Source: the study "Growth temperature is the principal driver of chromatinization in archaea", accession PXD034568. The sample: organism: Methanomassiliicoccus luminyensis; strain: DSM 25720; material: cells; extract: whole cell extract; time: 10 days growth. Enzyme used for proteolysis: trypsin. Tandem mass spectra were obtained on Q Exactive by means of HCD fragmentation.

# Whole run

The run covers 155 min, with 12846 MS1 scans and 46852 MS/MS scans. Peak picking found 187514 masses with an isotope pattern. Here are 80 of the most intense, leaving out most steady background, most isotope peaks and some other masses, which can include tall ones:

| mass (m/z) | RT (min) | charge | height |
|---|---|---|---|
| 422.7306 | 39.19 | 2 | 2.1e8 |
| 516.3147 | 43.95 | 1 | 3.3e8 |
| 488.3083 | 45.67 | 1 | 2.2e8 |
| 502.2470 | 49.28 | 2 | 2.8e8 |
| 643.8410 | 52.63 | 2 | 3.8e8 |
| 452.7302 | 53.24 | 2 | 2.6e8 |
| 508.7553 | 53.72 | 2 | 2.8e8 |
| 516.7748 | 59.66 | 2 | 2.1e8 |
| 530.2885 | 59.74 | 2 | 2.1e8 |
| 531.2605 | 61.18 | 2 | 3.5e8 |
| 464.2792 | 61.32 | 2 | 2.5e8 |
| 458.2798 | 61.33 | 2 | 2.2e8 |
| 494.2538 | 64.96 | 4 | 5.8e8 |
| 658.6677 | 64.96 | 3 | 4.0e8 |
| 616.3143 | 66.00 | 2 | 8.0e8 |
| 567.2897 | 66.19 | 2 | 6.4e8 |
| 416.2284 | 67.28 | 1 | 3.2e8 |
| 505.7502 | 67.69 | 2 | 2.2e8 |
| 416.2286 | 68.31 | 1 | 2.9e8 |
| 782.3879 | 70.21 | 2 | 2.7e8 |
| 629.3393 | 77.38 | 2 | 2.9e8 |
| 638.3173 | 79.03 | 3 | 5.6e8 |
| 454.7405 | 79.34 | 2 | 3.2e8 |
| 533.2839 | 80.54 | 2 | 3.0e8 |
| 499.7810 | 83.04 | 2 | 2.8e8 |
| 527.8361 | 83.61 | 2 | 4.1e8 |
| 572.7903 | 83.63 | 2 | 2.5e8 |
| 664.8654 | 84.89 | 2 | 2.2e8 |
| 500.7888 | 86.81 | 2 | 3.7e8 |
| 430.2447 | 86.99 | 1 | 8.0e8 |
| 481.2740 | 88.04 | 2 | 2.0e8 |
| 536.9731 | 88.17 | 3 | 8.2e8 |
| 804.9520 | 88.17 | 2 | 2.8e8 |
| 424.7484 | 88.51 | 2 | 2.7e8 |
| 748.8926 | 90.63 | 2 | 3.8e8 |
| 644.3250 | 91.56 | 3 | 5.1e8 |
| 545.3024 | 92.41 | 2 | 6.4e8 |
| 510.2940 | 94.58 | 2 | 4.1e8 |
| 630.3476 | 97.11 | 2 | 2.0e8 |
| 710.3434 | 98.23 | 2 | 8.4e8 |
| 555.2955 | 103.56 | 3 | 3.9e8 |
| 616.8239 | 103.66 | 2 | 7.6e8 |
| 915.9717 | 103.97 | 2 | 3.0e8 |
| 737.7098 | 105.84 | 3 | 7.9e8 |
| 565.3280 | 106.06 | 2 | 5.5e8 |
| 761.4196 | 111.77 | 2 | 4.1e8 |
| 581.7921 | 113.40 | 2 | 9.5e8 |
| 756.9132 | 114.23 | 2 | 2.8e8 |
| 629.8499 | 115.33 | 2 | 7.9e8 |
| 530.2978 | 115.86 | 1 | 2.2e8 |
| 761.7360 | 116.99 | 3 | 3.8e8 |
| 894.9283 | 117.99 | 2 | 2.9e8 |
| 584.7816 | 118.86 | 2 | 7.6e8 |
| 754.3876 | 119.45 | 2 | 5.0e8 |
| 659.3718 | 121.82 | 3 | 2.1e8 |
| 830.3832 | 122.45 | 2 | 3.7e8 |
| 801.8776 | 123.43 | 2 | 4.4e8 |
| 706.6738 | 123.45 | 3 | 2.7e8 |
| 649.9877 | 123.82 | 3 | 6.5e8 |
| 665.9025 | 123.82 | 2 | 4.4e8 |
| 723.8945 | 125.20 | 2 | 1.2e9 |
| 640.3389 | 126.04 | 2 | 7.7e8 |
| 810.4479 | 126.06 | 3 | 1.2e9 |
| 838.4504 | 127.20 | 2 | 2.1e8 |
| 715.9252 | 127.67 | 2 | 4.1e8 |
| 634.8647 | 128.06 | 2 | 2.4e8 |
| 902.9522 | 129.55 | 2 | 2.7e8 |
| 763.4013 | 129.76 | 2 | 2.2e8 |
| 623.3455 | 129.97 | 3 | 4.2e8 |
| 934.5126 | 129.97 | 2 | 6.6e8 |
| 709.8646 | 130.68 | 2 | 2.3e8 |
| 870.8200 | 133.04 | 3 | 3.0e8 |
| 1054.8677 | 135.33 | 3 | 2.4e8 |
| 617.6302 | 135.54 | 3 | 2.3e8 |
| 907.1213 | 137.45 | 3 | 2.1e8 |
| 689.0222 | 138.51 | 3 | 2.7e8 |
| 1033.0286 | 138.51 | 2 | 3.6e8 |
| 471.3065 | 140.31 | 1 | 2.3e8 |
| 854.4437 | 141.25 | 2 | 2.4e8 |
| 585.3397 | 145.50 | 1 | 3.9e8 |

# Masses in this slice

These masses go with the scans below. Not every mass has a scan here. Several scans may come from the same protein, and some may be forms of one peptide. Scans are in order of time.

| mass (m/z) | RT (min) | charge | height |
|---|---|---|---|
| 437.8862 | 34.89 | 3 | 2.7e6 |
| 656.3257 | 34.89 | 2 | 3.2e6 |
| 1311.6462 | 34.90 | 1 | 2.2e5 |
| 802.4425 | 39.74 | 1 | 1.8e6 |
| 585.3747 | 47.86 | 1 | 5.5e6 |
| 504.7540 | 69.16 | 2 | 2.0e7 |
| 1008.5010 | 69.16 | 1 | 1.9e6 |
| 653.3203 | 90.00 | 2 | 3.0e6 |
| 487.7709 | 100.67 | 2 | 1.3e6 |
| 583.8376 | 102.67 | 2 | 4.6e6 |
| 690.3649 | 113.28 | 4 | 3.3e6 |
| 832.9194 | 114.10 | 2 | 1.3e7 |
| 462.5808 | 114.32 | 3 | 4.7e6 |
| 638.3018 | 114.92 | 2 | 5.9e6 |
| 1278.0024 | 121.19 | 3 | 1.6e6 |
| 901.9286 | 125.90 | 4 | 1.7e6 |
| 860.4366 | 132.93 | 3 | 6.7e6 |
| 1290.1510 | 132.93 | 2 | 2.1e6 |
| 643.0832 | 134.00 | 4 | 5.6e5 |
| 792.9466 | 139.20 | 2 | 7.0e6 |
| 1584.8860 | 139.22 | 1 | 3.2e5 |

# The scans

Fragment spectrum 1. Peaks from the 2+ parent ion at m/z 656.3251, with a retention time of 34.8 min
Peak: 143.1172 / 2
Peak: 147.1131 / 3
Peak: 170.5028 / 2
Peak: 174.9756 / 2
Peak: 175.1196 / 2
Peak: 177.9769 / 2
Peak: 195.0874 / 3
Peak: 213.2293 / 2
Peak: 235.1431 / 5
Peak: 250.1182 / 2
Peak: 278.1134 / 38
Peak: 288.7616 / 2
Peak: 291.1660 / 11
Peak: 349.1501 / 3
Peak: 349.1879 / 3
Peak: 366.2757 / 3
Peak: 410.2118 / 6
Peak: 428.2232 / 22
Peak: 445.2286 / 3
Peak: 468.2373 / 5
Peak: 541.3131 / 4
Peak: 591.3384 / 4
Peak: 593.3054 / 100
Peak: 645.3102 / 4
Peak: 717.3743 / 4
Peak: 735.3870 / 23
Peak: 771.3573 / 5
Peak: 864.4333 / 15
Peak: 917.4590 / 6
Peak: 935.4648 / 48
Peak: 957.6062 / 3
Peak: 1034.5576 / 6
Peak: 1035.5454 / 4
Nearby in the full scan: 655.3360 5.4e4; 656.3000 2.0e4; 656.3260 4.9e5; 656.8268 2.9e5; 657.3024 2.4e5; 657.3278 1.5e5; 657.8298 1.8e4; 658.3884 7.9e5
Likeliest peptide: GGYVAEGHIHGSK (prob. 0.99)
Fragment matches: 147.1131: y1; 195.0874: internal-GH; 250.1182: a3; 278.1134: b3; 291.1660: y3; 410.2118: y4-H2O; 428.2232: y4; 445.2286: internal-GHIH; 468.2373: y9++; 541.3131: y5; 717.3743: y7-H2O; 735.3870: y7; 864.4333: y8; 917.4590: y9-H2O; 935.4648: y9

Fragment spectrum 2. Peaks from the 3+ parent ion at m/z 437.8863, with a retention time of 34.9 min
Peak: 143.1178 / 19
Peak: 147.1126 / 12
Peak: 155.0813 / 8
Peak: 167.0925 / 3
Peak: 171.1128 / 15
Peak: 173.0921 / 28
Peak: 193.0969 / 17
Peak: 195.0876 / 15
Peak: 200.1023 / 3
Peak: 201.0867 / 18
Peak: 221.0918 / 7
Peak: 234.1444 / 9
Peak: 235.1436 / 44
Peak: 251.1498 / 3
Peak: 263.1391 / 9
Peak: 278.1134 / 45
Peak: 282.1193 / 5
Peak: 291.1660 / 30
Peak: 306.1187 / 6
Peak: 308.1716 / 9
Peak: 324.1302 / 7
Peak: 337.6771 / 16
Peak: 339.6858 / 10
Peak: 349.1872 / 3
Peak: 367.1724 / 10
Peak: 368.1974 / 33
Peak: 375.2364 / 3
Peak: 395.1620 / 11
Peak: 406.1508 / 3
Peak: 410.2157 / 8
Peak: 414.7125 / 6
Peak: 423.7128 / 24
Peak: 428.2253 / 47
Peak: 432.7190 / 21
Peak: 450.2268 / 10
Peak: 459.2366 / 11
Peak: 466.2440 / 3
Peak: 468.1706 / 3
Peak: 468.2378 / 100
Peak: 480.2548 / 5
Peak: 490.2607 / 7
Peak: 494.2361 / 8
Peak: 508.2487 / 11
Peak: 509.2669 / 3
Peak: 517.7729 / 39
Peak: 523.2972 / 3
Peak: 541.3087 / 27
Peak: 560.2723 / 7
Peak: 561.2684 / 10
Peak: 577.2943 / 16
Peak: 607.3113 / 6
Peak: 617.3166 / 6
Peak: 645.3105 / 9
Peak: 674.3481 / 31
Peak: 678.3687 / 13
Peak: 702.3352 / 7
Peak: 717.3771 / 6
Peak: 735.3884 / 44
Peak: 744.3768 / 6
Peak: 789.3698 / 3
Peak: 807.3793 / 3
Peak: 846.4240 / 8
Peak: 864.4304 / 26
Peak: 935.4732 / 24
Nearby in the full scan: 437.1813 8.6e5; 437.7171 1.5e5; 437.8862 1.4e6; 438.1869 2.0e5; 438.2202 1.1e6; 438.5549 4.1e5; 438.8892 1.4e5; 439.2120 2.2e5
The same neutral mass as scan 1, at another charge and at about the same time. Recurring here: that scan's y1, y3, y4, y5, y7, y8, y9 and y9++.
Likeliest peptide: GGYVAEGHIHGSK (prob. 0.99)
Fragment matches: 143.1178: internal-VA-CO; 147.1126: y1; 167.0925: internal-GH-CO; 171.1128: internal-VA; 173.0921: internal-AE-CO; 193.0969: internal-GY-CO; 195.0876: internal-GH; 201.0867: internal-AE; 221.0918: internal-GY; 234.1444: y2; 235.1436: internal-YV-CO; 251.1498: internal-HI; 263.1391: internal-YV; 278.1134: b3; 282.1193: internal-HGS; 291.1660: y3; 306.1187: internal-EGH-H2O; 308.1716: internal-GHI; 324.1302: internal-EGH; 339.6858: y6++; 368.1974: y7++; 410.2157: y4-H2O; 423.7128: y8-H2O++; 428.2253: y4; 432.7190: y8++; 459.2366: y9-H2O++; 468.2378: y9++; 517.7729: y10++; 523.2972: y5-H2O; 541.3087: y5; 678.3687: y6; 717.3771: y7-H2O; 735.3884: y7; 846.4240: y8-H2O; 864.4304: y8; 935.4732: y9

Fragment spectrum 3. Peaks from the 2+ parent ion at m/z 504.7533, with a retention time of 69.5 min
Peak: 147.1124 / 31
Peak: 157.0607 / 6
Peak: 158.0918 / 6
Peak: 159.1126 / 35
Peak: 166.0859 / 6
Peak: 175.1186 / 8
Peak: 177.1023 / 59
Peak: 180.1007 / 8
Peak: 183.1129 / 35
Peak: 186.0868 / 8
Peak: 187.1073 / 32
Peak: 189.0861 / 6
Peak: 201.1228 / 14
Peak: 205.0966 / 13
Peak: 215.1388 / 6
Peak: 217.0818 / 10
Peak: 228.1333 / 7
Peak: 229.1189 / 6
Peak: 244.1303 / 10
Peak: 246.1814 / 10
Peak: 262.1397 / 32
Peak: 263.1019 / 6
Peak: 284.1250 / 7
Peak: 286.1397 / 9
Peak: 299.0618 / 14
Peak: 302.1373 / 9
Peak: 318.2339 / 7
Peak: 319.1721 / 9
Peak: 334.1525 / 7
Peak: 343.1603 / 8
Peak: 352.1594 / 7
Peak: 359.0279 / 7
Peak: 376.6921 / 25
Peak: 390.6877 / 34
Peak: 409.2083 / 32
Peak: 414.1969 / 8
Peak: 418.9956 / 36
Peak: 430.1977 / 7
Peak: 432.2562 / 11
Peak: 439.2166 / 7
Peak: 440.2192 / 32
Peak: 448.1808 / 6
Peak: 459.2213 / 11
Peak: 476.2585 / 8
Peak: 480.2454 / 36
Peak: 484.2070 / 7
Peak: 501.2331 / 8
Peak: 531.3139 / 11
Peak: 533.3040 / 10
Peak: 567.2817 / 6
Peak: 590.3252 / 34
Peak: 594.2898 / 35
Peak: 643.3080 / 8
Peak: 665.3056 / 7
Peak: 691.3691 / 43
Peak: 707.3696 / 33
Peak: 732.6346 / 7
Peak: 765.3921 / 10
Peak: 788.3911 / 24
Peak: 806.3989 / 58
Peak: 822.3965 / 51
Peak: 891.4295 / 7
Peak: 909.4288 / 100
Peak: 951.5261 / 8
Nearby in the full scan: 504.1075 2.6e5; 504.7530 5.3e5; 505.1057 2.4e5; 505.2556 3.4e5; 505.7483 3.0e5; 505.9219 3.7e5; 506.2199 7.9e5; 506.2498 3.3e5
Likeliest peptide: VSDLNAFDK (prob. 0.99)
Fragment matches: 147.1124: y1; 159.1126: a2; 187.1073: b2; 244.1303: y2-H2O; 262.1397: y2; 284.1250: b3-H2O; 302.1373: b3; 343.1603: internal-DLN; 409.2083: y3; 414.1969: internal-DLNA; 448.1808: internal-NAFD; 480.2454: y4; 594.2898: y5; 707.3696: y6; 822.3965: y7; 891.4295: y8-H2O; 909.4288: y8

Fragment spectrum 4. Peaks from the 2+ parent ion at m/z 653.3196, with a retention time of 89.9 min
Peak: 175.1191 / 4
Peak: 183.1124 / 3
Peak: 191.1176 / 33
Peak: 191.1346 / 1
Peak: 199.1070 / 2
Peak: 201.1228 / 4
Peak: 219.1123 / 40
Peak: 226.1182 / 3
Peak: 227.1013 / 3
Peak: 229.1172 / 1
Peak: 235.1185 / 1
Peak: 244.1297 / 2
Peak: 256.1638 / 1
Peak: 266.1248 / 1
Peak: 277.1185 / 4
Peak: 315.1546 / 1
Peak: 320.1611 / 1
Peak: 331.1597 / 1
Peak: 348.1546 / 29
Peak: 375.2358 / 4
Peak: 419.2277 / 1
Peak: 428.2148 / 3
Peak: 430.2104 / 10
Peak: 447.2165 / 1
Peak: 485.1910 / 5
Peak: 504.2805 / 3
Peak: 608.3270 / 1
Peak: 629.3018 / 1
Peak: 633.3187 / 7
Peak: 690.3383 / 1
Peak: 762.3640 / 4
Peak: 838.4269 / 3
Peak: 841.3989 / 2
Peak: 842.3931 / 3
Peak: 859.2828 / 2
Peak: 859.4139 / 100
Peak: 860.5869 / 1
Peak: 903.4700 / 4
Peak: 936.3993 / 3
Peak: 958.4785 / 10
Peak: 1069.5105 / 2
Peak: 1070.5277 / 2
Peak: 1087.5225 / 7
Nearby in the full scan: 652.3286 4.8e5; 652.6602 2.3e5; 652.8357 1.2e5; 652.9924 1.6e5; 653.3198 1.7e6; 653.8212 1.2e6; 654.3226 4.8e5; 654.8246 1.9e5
Likeliest peptide: AFEVPEEE[Methyl]VSR (prob. 0.45); else AFEVPEEEVSR[Methyl] (prob. 0.05)
These differ only in where the modification sits.
Fragment matches, taking the likeliest candidate: 175.1191: y1; 191.1176: a2; 199.1070: internal-PE-CO; 201.1228: internal-EV-CO; 219.1123: b2; 227.1013: internal-PE; 229.1172: internal-EV; 277.1185: internal-FE; 320.1611: a3; 348.1546: b3; 430.2104: y7++; 504.2805: y4; 633.3187: y5; 762.3640: y6; 841.3989: y7-H2O; 842.3931: y7-NH3; 859.4139: y7; 958.4785: y8; 1069.5105: y9-H2O; 1087.5225: y9

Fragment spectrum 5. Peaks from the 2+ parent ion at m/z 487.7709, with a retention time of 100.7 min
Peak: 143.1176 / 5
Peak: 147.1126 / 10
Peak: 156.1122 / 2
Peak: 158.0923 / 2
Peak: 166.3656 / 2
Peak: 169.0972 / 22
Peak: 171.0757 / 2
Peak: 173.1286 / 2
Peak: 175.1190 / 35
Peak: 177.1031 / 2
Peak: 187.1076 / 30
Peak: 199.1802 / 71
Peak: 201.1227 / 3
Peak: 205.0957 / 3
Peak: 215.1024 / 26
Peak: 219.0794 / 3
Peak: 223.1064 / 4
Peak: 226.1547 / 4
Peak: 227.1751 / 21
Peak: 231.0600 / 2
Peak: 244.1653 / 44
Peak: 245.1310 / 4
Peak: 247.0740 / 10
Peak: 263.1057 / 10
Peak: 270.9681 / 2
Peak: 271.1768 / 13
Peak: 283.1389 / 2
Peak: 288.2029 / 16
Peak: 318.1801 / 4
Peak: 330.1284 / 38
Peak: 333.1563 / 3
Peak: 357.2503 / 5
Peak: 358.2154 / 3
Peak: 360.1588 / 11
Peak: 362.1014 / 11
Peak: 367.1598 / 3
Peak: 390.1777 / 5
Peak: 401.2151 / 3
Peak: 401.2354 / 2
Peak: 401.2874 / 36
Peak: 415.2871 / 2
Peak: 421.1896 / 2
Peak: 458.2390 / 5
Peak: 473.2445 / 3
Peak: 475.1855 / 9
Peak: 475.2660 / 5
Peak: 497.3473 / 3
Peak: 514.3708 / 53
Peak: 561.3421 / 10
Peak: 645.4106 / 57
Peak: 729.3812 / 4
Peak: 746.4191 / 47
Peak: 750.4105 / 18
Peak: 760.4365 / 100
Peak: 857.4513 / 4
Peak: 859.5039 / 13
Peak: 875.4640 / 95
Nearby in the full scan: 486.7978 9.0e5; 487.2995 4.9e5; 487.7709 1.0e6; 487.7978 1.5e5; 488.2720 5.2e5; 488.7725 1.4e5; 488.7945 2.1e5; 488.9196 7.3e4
Likeliest peptide: VDDMLIIR (prob. 0.99)
Fragment matches: 158.0923: y1-NH3; 175.1190: y1; 187.1076: a2; 199.1802: internal-LI-CO; 215.1024: b2; 219.0794: internal-DM-CO; 227.1751: internal-LI; 231.0600: internal-DD; 245.1310: internal-ML; 247.0740: internal-DM; 271.1768: y2-NH3; 288.2029: y2; 330.1284: b3; 358.2154: internal-MLI; 360.1588: internal-DML; 362.1014: internal-DDM; 401.2874: y3; 473.2445: internal-DMLI; 475.1855: internal-DDML; 497.3473: y4-NH3; 514.3708: y4; 645.4106: y5; 760.4365: y6; 857.4513: y7-H2O; 875.4640: y7

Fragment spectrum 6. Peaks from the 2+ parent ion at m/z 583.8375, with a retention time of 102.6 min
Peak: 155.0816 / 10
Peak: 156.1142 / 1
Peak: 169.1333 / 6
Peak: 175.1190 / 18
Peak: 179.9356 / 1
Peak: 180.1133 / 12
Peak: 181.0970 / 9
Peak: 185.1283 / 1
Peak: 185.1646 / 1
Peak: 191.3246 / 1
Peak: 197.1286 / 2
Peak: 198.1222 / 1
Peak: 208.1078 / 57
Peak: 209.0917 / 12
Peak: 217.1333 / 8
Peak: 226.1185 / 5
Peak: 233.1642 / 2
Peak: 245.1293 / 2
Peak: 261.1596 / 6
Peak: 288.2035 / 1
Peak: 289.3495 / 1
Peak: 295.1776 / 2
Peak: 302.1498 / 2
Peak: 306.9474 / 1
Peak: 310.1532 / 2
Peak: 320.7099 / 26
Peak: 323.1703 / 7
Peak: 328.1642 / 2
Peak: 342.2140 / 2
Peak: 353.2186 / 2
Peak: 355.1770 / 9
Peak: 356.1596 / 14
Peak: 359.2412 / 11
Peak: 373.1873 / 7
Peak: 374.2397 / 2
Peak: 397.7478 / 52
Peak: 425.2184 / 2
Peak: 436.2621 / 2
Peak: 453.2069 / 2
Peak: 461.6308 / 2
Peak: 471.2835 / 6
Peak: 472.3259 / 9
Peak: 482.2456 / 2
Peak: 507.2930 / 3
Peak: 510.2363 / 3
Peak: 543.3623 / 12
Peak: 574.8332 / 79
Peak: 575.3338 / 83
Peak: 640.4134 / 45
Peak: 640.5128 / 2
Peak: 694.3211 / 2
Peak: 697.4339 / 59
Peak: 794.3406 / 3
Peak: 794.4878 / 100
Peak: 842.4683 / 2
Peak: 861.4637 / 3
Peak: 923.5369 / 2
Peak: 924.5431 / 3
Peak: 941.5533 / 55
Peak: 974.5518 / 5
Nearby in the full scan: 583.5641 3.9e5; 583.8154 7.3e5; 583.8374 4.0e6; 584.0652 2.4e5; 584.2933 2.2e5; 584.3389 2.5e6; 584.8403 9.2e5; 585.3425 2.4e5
Likeliest peptide: QPFPGPALAIR (prob. 0.99)
Fragment matches: 155.0816: internal-PG; 175.1190: y1; 185.1283: internal-AL; 198.1222: a2; 208.1078: b2-H2O; 209.0917: b2-NH3; 217.1333: internal-PF-CO; 226.1185: b2; 245.1293: internal-PF; 288.2035: y2; 302.1498: internal-FPG; 320.7099: y6++; 323.1703: internal-PGPA; 342.2140: y3-NH3; 353.2186: internal-PALA; 355.1770: b3-H2O; 356.1596: b3-NH3; 359.2412: y3; 373.1873: b3; 397.7478: y8++; 471.2835: y9++; 472.3259: y4; 507.2930: internal-PGPALA; 510.2363: b5-NH3; 543.3623: y5; 574.8332: parent-H2O++; 575.3338: parent-H2O++ iso1; 640.4134: y6; 697.4339: y7; 794.4878: y8; 861.4637: b9-H2O; 941.5533: y9; 974.5518: b10-H2O

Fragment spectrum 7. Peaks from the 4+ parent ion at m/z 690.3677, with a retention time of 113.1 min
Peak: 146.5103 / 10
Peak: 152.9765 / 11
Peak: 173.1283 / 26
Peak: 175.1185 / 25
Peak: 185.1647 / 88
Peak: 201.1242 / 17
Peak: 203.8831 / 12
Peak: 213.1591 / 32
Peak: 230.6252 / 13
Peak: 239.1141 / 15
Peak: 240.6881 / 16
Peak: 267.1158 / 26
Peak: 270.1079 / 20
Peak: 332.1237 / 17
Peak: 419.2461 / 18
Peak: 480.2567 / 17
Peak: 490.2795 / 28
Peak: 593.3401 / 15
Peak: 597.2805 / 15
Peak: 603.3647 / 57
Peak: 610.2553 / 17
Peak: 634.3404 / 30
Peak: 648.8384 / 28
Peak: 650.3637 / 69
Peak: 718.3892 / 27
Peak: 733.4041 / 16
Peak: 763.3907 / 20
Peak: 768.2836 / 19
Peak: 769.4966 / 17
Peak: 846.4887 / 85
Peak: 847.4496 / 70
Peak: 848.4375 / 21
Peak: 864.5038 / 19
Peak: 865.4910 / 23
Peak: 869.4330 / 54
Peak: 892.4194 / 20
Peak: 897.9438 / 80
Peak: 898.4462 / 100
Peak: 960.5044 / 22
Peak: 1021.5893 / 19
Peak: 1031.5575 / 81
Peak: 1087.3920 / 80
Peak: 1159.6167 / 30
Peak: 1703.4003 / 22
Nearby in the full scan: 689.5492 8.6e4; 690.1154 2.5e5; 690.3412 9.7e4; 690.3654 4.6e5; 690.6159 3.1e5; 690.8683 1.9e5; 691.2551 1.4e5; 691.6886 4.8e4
Likeliest peptide: IVATHAGITVGPDGATHQALEDIAIMR isolated at M+1 (prob. 0.99)
Fragment matches: 173.1283: internal-TV-CO; 175.1185: y1; 185.1647: a2; 201.1242: internal-TV; 213.1591: b2; 239.1141: internal-TH; 270.1079: internal-GPD; 419.2461: y3; 490.2795: y4; 593.3401: b6; 603.3647: y5; 648.8384: y11++; 650.3637: b7; 718.3892: y6; 763.3907: y14++; 846.4887: b9-H2O; 864.5038: b9; 869.4330: y16++; 897.9438: y17++; 898.4462: y17++ iso1; 960.5044: y8; 1031.5575: y9; 1159.6167: y10

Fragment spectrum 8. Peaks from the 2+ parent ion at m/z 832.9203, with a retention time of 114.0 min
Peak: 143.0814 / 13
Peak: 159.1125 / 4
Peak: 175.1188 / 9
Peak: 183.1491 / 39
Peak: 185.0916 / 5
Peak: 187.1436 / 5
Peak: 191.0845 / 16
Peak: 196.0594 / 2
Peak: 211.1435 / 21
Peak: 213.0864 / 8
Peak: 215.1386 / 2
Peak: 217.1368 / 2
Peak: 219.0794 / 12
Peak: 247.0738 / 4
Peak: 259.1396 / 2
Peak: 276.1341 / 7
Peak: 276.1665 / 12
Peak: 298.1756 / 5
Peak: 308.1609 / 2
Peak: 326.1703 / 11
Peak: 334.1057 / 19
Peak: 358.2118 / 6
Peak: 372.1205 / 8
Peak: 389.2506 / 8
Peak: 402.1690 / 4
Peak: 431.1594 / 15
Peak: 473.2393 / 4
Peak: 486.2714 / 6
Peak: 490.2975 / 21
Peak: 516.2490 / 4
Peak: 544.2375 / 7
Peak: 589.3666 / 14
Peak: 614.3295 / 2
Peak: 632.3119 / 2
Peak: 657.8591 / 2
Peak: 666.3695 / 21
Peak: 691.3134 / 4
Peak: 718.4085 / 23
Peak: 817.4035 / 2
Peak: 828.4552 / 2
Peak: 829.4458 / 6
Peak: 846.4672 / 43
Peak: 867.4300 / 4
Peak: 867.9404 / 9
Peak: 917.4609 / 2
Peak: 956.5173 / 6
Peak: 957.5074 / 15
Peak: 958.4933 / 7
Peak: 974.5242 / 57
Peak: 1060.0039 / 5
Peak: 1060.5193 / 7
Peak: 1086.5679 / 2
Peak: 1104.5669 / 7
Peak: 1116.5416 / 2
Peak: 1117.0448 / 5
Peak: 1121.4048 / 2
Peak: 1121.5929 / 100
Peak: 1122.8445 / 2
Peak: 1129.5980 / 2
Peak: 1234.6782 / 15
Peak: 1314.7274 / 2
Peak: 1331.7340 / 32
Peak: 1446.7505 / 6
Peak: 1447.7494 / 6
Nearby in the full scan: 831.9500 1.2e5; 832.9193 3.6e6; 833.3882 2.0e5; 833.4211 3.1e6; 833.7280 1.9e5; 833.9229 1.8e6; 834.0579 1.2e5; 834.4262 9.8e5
Likeliest peptide: M[Oxidation]DALIKEMEPITTR isolated at M+1 (prob. 0.25)
Fragment matches: 175.1188: y1; 259.1396: y2-NH3; 276.1665: y2; 334.1057: b3; 490.2975: y4; 817.4035: b7; 1086.5679: y9-H2O; 1104.5669: y9

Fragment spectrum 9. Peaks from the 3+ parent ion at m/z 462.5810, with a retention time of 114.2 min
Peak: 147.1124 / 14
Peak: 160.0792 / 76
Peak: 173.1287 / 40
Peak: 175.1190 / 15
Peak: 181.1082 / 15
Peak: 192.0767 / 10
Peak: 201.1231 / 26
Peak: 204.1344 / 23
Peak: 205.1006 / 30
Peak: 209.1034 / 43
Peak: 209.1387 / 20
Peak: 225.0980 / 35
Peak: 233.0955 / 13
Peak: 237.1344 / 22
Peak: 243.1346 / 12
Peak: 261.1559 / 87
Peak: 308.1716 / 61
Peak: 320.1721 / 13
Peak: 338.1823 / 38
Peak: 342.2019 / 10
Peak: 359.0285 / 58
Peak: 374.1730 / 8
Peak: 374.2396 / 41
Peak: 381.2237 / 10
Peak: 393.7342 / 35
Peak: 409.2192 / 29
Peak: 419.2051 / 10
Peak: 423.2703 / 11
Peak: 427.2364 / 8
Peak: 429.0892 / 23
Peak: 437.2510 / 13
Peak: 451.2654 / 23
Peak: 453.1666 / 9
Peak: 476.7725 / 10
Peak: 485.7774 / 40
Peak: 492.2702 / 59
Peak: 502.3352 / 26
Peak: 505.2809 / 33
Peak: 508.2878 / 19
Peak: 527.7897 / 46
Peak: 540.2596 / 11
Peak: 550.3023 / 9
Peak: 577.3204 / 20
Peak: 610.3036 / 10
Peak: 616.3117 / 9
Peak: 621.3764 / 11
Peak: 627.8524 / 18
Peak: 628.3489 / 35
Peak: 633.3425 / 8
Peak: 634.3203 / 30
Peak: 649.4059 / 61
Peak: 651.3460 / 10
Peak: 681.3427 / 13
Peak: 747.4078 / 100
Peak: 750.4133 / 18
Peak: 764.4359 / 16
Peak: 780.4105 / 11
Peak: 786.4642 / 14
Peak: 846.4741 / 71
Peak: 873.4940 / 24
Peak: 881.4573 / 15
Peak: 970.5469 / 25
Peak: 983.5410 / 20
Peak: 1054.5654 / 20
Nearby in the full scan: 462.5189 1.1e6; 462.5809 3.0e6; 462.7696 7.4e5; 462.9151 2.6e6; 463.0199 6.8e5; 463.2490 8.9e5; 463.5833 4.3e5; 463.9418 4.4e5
Likeliest peptide: MTVGHILEMIGGK (prob. 0.99)
Fragment matches: 147.1124: y1; 204.1344: y2; 205.1006: a2; 233.0955: b2; 261.1559: y3; 308.1716: internal-GHI; 320.1721: b6++; 374.1730: internal-LEM; 374.2396: y4; 505.2809: y5; 527.7897: y10++; 577.3204: y11++; 616.3117: y6-H2O; 627.8524: y12++; 634.3203: y6; 747.4078: y7; 881.4573: b8; 1054.5654: y10

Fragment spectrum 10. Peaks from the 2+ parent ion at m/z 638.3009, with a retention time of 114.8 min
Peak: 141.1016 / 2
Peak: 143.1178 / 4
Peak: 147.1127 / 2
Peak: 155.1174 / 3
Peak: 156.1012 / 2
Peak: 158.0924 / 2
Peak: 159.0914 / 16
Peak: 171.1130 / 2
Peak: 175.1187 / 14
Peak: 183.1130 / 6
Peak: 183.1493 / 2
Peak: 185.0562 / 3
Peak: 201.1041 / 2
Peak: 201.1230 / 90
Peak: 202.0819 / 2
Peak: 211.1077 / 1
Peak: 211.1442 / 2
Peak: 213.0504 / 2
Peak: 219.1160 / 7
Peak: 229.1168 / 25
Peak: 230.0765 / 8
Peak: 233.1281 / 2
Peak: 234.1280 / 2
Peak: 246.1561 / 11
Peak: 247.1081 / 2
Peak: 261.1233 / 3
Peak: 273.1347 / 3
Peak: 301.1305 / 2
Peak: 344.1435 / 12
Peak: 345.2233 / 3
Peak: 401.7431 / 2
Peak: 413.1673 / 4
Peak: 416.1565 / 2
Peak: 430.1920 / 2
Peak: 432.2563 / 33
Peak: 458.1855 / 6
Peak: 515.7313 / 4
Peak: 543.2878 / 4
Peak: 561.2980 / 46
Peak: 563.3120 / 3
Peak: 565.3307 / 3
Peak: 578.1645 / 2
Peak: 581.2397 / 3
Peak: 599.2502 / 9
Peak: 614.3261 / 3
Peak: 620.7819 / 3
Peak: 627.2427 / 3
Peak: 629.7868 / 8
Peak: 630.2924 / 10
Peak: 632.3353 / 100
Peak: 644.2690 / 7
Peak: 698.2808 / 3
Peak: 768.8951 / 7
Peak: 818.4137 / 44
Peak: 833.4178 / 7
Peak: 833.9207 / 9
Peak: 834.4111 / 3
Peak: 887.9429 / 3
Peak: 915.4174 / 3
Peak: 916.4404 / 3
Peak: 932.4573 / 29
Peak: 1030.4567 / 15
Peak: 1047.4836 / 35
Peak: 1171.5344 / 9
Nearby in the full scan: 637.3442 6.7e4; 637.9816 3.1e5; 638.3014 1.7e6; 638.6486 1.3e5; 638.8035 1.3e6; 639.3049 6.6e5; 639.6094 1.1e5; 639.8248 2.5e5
Likeliest peptide: DLDNWAESVAR (prob. 0.99)
Fragment matches: 143.1178: internal-VA-CO; 158.0924: y1-NH3; 159.0914: imm. W; 171.1130: internal-VA; 175.1187: y1; 201.1230: a2; 202.0819: internal-DN-CO; 211.1077: b2-H2O; 229.1168: b2; 230.0765: internal-DN; 246.1561: y2; 273.1347: internal-NW-CO; 301.1305: internal-NW; 344.1435: b3; 345.2233: y3; 416.1565: internal-DNW; 430.1920: a4; 432.2563: y4; 458.1855: b4; 515.7313: y9-NH3++; 543.2878: y5-H2O; 561.2980: y5; 614.3261: y6-H2O; 627.2427: b5-NH3; 629.7868: parent-NH3++; 630.2924: parent-NH3++ iso1; 632.3353: y6; 644.2690: b5; 698.2808: b6-NH3; 818.4137: y7; 932.4573: y8; 1030.4567: b9; 1047.4836: y9

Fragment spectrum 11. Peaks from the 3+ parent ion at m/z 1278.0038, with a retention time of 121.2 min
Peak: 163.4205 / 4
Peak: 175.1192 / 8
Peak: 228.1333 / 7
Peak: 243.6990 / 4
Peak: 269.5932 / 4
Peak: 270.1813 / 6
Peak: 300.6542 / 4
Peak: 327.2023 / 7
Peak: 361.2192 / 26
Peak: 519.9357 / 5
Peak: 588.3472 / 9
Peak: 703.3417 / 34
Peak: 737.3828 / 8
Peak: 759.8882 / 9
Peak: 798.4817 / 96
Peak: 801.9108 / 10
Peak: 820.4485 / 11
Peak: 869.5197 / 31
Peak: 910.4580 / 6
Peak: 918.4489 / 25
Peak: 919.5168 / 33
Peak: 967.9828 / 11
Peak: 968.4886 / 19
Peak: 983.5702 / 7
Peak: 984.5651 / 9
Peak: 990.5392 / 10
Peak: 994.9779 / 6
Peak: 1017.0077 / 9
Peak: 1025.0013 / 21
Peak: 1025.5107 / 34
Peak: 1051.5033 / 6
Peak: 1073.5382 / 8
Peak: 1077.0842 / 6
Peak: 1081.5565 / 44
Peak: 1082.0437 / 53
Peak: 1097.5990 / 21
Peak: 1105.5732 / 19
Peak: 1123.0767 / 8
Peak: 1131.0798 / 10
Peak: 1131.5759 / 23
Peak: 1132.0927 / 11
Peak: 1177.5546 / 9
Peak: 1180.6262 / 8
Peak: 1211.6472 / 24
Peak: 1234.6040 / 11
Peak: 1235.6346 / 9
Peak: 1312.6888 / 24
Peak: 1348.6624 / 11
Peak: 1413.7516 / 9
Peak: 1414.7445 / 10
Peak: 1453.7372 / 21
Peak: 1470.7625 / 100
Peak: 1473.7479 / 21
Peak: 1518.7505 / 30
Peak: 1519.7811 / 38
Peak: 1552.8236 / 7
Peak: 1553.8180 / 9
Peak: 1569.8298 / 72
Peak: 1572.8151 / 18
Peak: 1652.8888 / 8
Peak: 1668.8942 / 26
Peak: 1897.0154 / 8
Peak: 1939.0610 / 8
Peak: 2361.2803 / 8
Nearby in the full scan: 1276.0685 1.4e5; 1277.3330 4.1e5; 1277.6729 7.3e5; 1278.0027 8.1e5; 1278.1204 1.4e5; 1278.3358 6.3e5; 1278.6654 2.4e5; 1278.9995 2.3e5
Likeliest peptide: GVLIHHYVADEDGITTDVNLVVGTTNNNAPINLSVR isolated at M+1 (prob. 0.90)
Fragment matches: 175.1192: y1; 228.1333: internal-NL; 270.1813: b3; 327.2023: internal-VNL; 361.2192: y3; 588.3472: y5; 798.4817: y7; 801.9108: b15-H2O++; 820.4485: b7; 869.5197: y8; 919.5168: b8; 968.4886: b18++; 983.5702: y9; 984.5651: y9 iso1; 990.5392: b9; 1025.5107: b19++; 1073.5382: b20-NH3++; 1082.0437: b20++; 1097.5990: y10; 1105.5732: b10; 1123.0767: b21-NH3++; 1131.5759: b21++; 1211.6472: y11; 1234.6040: b11; 1312.6888: y12; 1413.7516: y13; 1414.7445: y13 iso1; 1453.7372: y14-NH3; 1470.7625: y14; 1519.7811: b14; 1552.8236: y15-NH3; 1553.8180: y15-NH3 iso1; 1569.8298: y15; 1668.8942: y16

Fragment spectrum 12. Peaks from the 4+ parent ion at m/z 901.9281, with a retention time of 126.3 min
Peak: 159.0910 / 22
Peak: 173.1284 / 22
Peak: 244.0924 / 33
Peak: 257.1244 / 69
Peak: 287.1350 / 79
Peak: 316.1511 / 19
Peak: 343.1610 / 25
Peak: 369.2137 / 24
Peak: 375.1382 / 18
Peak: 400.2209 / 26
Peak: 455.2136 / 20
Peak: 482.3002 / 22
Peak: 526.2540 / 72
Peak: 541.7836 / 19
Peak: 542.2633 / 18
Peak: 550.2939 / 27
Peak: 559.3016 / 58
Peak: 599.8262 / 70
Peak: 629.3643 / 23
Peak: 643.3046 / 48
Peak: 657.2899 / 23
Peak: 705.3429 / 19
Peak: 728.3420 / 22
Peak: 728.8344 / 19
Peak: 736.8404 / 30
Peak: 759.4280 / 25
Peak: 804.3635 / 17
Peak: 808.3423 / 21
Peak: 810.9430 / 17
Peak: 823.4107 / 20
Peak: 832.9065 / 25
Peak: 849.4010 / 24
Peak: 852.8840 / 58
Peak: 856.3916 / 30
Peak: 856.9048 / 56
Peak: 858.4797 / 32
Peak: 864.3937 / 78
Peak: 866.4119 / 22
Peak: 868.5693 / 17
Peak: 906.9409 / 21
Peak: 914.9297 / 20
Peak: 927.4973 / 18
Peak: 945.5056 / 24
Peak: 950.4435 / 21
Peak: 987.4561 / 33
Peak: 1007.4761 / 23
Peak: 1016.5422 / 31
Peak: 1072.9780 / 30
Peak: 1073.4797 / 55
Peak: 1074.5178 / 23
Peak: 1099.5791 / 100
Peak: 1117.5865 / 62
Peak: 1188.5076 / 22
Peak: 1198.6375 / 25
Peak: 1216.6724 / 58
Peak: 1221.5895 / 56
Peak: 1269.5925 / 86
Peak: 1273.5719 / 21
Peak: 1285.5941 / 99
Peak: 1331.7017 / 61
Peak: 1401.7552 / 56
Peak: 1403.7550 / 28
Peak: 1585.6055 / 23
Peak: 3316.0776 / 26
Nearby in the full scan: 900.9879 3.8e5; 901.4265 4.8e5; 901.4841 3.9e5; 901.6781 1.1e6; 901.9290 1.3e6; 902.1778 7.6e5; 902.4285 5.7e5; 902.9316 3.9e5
Likeliest peptide: GDTDVQVDGEELTLTGSNKEDVGQTAADIEQLTR (prob. 0.60)
Fragment matches: 550.2939: y10-H2O++; 559.3016: y10++; 759.4280: y6; 823.4107: y15++; 927.4973: y8-H2O; 945.5056: y8; 1007.4761: y19-H2O++; 1016.5422: y9; 1099.5791: y10-H2O; 1117.5865: y10; 1401.7552: y13

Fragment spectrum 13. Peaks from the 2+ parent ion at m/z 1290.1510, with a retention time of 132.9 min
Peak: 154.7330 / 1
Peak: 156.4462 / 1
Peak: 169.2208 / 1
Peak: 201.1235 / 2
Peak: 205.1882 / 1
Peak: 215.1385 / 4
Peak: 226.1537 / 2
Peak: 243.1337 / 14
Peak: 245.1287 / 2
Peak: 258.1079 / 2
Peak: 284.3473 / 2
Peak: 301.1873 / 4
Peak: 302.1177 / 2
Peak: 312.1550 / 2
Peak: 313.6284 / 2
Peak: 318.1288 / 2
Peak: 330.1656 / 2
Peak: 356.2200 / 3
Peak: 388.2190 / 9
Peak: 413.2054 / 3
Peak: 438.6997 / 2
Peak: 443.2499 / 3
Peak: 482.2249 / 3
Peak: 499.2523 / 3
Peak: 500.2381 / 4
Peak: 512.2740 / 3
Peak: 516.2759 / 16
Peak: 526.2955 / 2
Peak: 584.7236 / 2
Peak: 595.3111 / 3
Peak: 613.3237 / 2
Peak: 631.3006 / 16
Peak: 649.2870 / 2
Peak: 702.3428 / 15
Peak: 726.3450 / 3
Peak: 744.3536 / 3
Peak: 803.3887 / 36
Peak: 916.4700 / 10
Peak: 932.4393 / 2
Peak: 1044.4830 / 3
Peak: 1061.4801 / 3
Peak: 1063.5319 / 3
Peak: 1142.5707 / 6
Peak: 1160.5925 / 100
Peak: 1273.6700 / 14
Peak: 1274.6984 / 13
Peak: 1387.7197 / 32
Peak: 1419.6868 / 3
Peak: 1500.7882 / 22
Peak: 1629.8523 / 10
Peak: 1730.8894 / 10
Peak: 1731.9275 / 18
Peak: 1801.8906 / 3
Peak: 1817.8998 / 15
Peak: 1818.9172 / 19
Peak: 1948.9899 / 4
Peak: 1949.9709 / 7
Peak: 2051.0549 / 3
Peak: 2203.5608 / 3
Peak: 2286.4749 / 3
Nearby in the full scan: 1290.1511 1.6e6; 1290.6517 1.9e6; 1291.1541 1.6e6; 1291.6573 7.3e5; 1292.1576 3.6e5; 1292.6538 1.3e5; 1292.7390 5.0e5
Likeliest peptide: not identified

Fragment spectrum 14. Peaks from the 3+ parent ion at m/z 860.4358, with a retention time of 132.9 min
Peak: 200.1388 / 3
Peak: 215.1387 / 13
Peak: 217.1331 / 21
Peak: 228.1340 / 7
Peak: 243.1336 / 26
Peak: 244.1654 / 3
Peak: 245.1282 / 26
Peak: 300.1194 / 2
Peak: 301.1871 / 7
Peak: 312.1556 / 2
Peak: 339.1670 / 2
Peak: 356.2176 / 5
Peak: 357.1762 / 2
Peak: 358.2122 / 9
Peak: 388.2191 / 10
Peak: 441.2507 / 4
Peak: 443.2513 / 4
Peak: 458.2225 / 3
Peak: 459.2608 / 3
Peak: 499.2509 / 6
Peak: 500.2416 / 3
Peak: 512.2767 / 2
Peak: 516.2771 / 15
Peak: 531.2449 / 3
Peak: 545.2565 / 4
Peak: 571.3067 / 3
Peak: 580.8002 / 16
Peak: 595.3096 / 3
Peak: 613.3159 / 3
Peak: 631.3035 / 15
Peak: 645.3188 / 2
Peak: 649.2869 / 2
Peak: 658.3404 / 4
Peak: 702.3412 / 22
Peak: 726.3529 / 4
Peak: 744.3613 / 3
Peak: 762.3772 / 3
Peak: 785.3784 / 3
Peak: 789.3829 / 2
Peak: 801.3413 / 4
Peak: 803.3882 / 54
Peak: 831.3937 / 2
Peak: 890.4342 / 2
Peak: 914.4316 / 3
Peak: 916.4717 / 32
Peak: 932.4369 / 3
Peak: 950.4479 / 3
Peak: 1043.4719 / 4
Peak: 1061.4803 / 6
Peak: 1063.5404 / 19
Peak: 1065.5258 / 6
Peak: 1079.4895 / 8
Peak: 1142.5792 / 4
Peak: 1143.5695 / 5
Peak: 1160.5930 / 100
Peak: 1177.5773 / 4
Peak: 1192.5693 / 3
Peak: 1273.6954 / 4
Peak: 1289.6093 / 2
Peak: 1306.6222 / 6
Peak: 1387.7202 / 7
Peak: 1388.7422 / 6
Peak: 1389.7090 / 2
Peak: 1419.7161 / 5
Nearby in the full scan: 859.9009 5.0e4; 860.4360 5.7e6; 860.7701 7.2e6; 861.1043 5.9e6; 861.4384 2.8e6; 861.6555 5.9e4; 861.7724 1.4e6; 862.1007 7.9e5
Likeliest peptide: unknown

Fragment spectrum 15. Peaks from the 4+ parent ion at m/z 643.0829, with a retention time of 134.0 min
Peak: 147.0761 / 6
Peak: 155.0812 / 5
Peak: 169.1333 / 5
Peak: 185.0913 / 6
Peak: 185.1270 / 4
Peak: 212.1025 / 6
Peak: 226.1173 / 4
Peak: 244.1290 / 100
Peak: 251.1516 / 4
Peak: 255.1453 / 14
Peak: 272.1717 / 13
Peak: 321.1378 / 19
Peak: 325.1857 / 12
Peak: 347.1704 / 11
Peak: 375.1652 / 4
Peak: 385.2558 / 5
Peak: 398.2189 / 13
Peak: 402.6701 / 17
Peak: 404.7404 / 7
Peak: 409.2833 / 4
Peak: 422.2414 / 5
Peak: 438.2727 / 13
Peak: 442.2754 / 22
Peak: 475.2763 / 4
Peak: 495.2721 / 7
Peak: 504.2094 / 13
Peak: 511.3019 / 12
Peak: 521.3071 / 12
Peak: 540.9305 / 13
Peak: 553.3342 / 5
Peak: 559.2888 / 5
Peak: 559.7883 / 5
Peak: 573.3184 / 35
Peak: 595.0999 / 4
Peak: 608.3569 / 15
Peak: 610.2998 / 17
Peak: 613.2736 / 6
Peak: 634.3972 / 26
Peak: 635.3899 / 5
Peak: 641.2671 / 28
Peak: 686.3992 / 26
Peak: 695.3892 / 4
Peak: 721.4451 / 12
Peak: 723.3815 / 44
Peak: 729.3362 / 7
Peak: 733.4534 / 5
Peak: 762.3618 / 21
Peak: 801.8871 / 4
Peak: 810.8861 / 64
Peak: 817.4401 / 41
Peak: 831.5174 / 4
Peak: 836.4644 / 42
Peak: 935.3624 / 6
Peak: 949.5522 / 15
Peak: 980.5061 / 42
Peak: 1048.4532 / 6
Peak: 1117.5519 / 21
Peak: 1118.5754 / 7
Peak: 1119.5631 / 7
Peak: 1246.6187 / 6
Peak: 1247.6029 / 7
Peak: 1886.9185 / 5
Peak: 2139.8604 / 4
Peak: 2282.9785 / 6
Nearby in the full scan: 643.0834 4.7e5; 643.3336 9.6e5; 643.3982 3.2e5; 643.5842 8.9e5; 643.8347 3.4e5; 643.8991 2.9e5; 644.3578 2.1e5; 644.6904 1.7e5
Likeliest peptide: M[Oxidation]IFESLPTTPRSDELIDKAFSR (prob. 0.60)
Fragment matches: 475.2763: y8++; 608.3569: y5; 723.3815: y6; 801.8871: b14-H2O++; 810.8861: b14++; 836.4644: y7; 949.5522: y8

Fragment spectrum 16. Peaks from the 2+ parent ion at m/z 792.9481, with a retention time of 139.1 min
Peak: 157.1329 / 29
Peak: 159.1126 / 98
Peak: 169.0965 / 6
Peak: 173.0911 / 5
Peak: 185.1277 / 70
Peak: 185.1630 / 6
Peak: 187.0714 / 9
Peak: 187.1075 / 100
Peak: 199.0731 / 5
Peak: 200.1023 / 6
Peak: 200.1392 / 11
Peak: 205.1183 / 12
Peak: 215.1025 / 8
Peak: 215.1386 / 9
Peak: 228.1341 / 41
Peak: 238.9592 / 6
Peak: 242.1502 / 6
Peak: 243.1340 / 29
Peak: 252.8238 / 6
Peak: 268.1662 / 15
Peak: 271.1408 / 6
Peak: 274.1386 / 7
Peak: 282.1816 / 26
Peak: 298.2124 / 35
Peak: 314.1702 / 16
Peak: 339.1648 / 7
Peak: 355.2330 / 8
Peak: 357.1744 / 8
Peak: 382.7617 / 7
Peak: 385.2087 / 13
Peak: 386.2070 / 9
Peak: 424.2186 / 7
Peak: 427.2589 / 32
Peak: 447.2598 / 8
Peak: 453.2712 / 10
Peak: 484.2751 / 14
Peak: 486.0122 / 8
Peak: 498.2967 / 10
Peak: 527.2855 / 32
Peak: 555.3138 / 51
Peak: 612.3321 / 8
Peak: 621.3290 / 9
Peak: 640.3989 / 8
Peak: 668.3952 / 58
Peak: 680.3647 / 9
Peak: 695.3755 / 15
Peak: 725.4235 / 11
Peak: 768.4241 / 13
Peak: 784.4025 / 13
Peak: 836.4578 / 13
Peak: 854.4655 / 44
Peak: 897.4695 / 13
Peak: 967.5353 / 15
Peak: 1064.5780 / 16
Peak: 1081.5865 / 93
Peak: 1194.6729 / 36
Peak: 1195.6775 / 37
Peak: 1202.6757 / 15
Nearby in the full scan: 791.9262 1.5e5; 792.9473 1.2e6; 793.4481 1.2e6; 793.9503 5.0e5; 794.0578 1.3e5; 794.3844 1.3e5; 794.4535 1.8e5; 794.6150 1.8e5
Likeliest peptide: ALLEAGIGELNIVSVS (prob. 0.99)
Fragment matches: 157.1329: a2; 185.1277: b2; 187.0714: internal-GE; 187.1075: y2-H2O; 200.1392: internal-LN-CO; 205.1183: y2; 215.1386: internal-LE-CO; 228.1341: internal-LN; 242.1502: internal-AGI; 243.1340: internal-LE; 274.1386: y3-H2O; 298.2124: b3; 314.1702: internal-LEA; 339.1648: internal-ELN-H2O; 357.1744: internal-ELN; 427.2589: b4; 498.2967: b5; 555.3138: b6; 640.3989: a7; 668.3952: b7; 725.4235: b8; 836.4578: b9-H2O; 854.4655: b9; 967.5353: b10; 1064.5780: b11-NH3; 1081.5865: b11; 1194.6729: b12; 1195.6775: b12 iso1

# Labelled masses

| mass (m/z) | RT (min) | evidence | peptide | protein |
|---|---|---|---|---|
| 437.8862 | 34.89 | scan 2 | GGYVAEGHIHGSK | arginine decarboxylase (R9T5C4) |
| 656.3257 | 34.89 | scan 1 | GGYVAEGHIHGSK | arginine decarboxylase (R9T5C4) |
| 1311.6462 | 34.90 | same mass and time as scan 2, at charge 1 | GGYVAEGHIHGSK | arginine decarboxylase (R9T5C4) |
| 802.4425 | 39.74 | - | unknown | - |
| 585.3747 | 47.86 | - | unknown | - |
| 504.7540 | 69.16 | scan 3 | VSDLNAFDK | arginine decarboxylase (R9T5C4) |
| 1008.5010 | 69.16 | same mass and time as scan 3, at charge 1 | VSDLNAFDK | arginine decarboxylase (R9T5C4) |
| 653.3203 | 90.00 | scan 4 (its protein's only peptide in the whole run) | AFEVPEEE[Methyl]VSR (only a guess) | RNA-binding protein-like protein (M9SG38), if the peptide is right (rests on one peptide) |
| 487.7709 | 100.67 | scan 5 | VDDMLIIR | Phenylacetate--CoA ligase (U5Q2B0) |
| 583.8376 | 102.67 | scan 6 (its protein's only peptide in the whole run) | QPFPGPALAIR | guaAB (rests on one peptide) |
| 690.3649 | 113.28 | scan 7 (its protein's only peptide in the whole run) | IVATHAGITVGPDGATHQALEDIAIMR isolated at M+1 | Transketolase, C-terminal subunit (R9TBI4) (rests on one peptide) |
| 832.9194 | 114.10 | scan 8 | M[Oxidation]DALIKEMEPITTR isolated at M+1 (only a guess) | dnaK, if the peptide is right |
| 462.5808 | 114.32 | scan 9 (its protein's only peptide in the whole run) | MTVGHILEMIGGK | DNA-directed RNA polymerase subunit beta (Q979F3) (rests on one peptide) |
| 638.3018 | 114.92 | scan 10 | DLDNWAESVAR | Phenylacetate--CoA ligase (U5Q2B0) |
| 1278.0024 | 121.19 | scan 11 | GVLIHHYVADEDGITTDVNLVVGTTNNNAPINLSVR isolated at M+1 | Methyl-viologen-reducing hydrogenase subunit A (R9T889) |
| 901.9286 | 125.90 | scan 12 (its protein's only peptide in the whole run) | GDTDVQVDGEELTLTGSNKEDVGQTAADIEQLTR (uncertain) | rpl6, if the peptide is right (rests on one peptide) |
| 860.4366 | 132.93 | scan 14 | unknown | - |
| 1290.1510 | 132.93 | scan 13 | unknown | - |
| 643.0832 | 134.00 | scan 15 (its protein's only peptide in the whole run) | M[Oxidation]IFESLPTTPRSDELIDKAFSR (uncertain) | GTP-binding protein (A0A558GF33), if the peptide is right (rests on one peptide) |
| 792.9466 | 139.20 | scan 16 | ALLEAGIGELNIVSVS | arginine decarboxylase (R9T5C4) |
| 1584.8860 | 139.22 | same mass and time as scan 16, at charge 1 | ALLEAGIGELNIVSVS | arginine decarboxylase (R9T5C4) |

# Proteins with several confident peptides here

- Scans 1, 2, 3 and 16: 3 peptides of arginine decarboxylase (MMINT_03300, R9T5C4, Methanomassiliicoccus intestinalis). These scans cover residues 51-75 and 125-137 of its 188 residues.
- Scans 5 and 10: 2 peptides of Phenylacetate--CoA ligase (MMINT_08610, U5Q2B0, Methanomassiliicoccus intestinalis). These scans cover residues 107-117 and 327-334 of its 433 residues.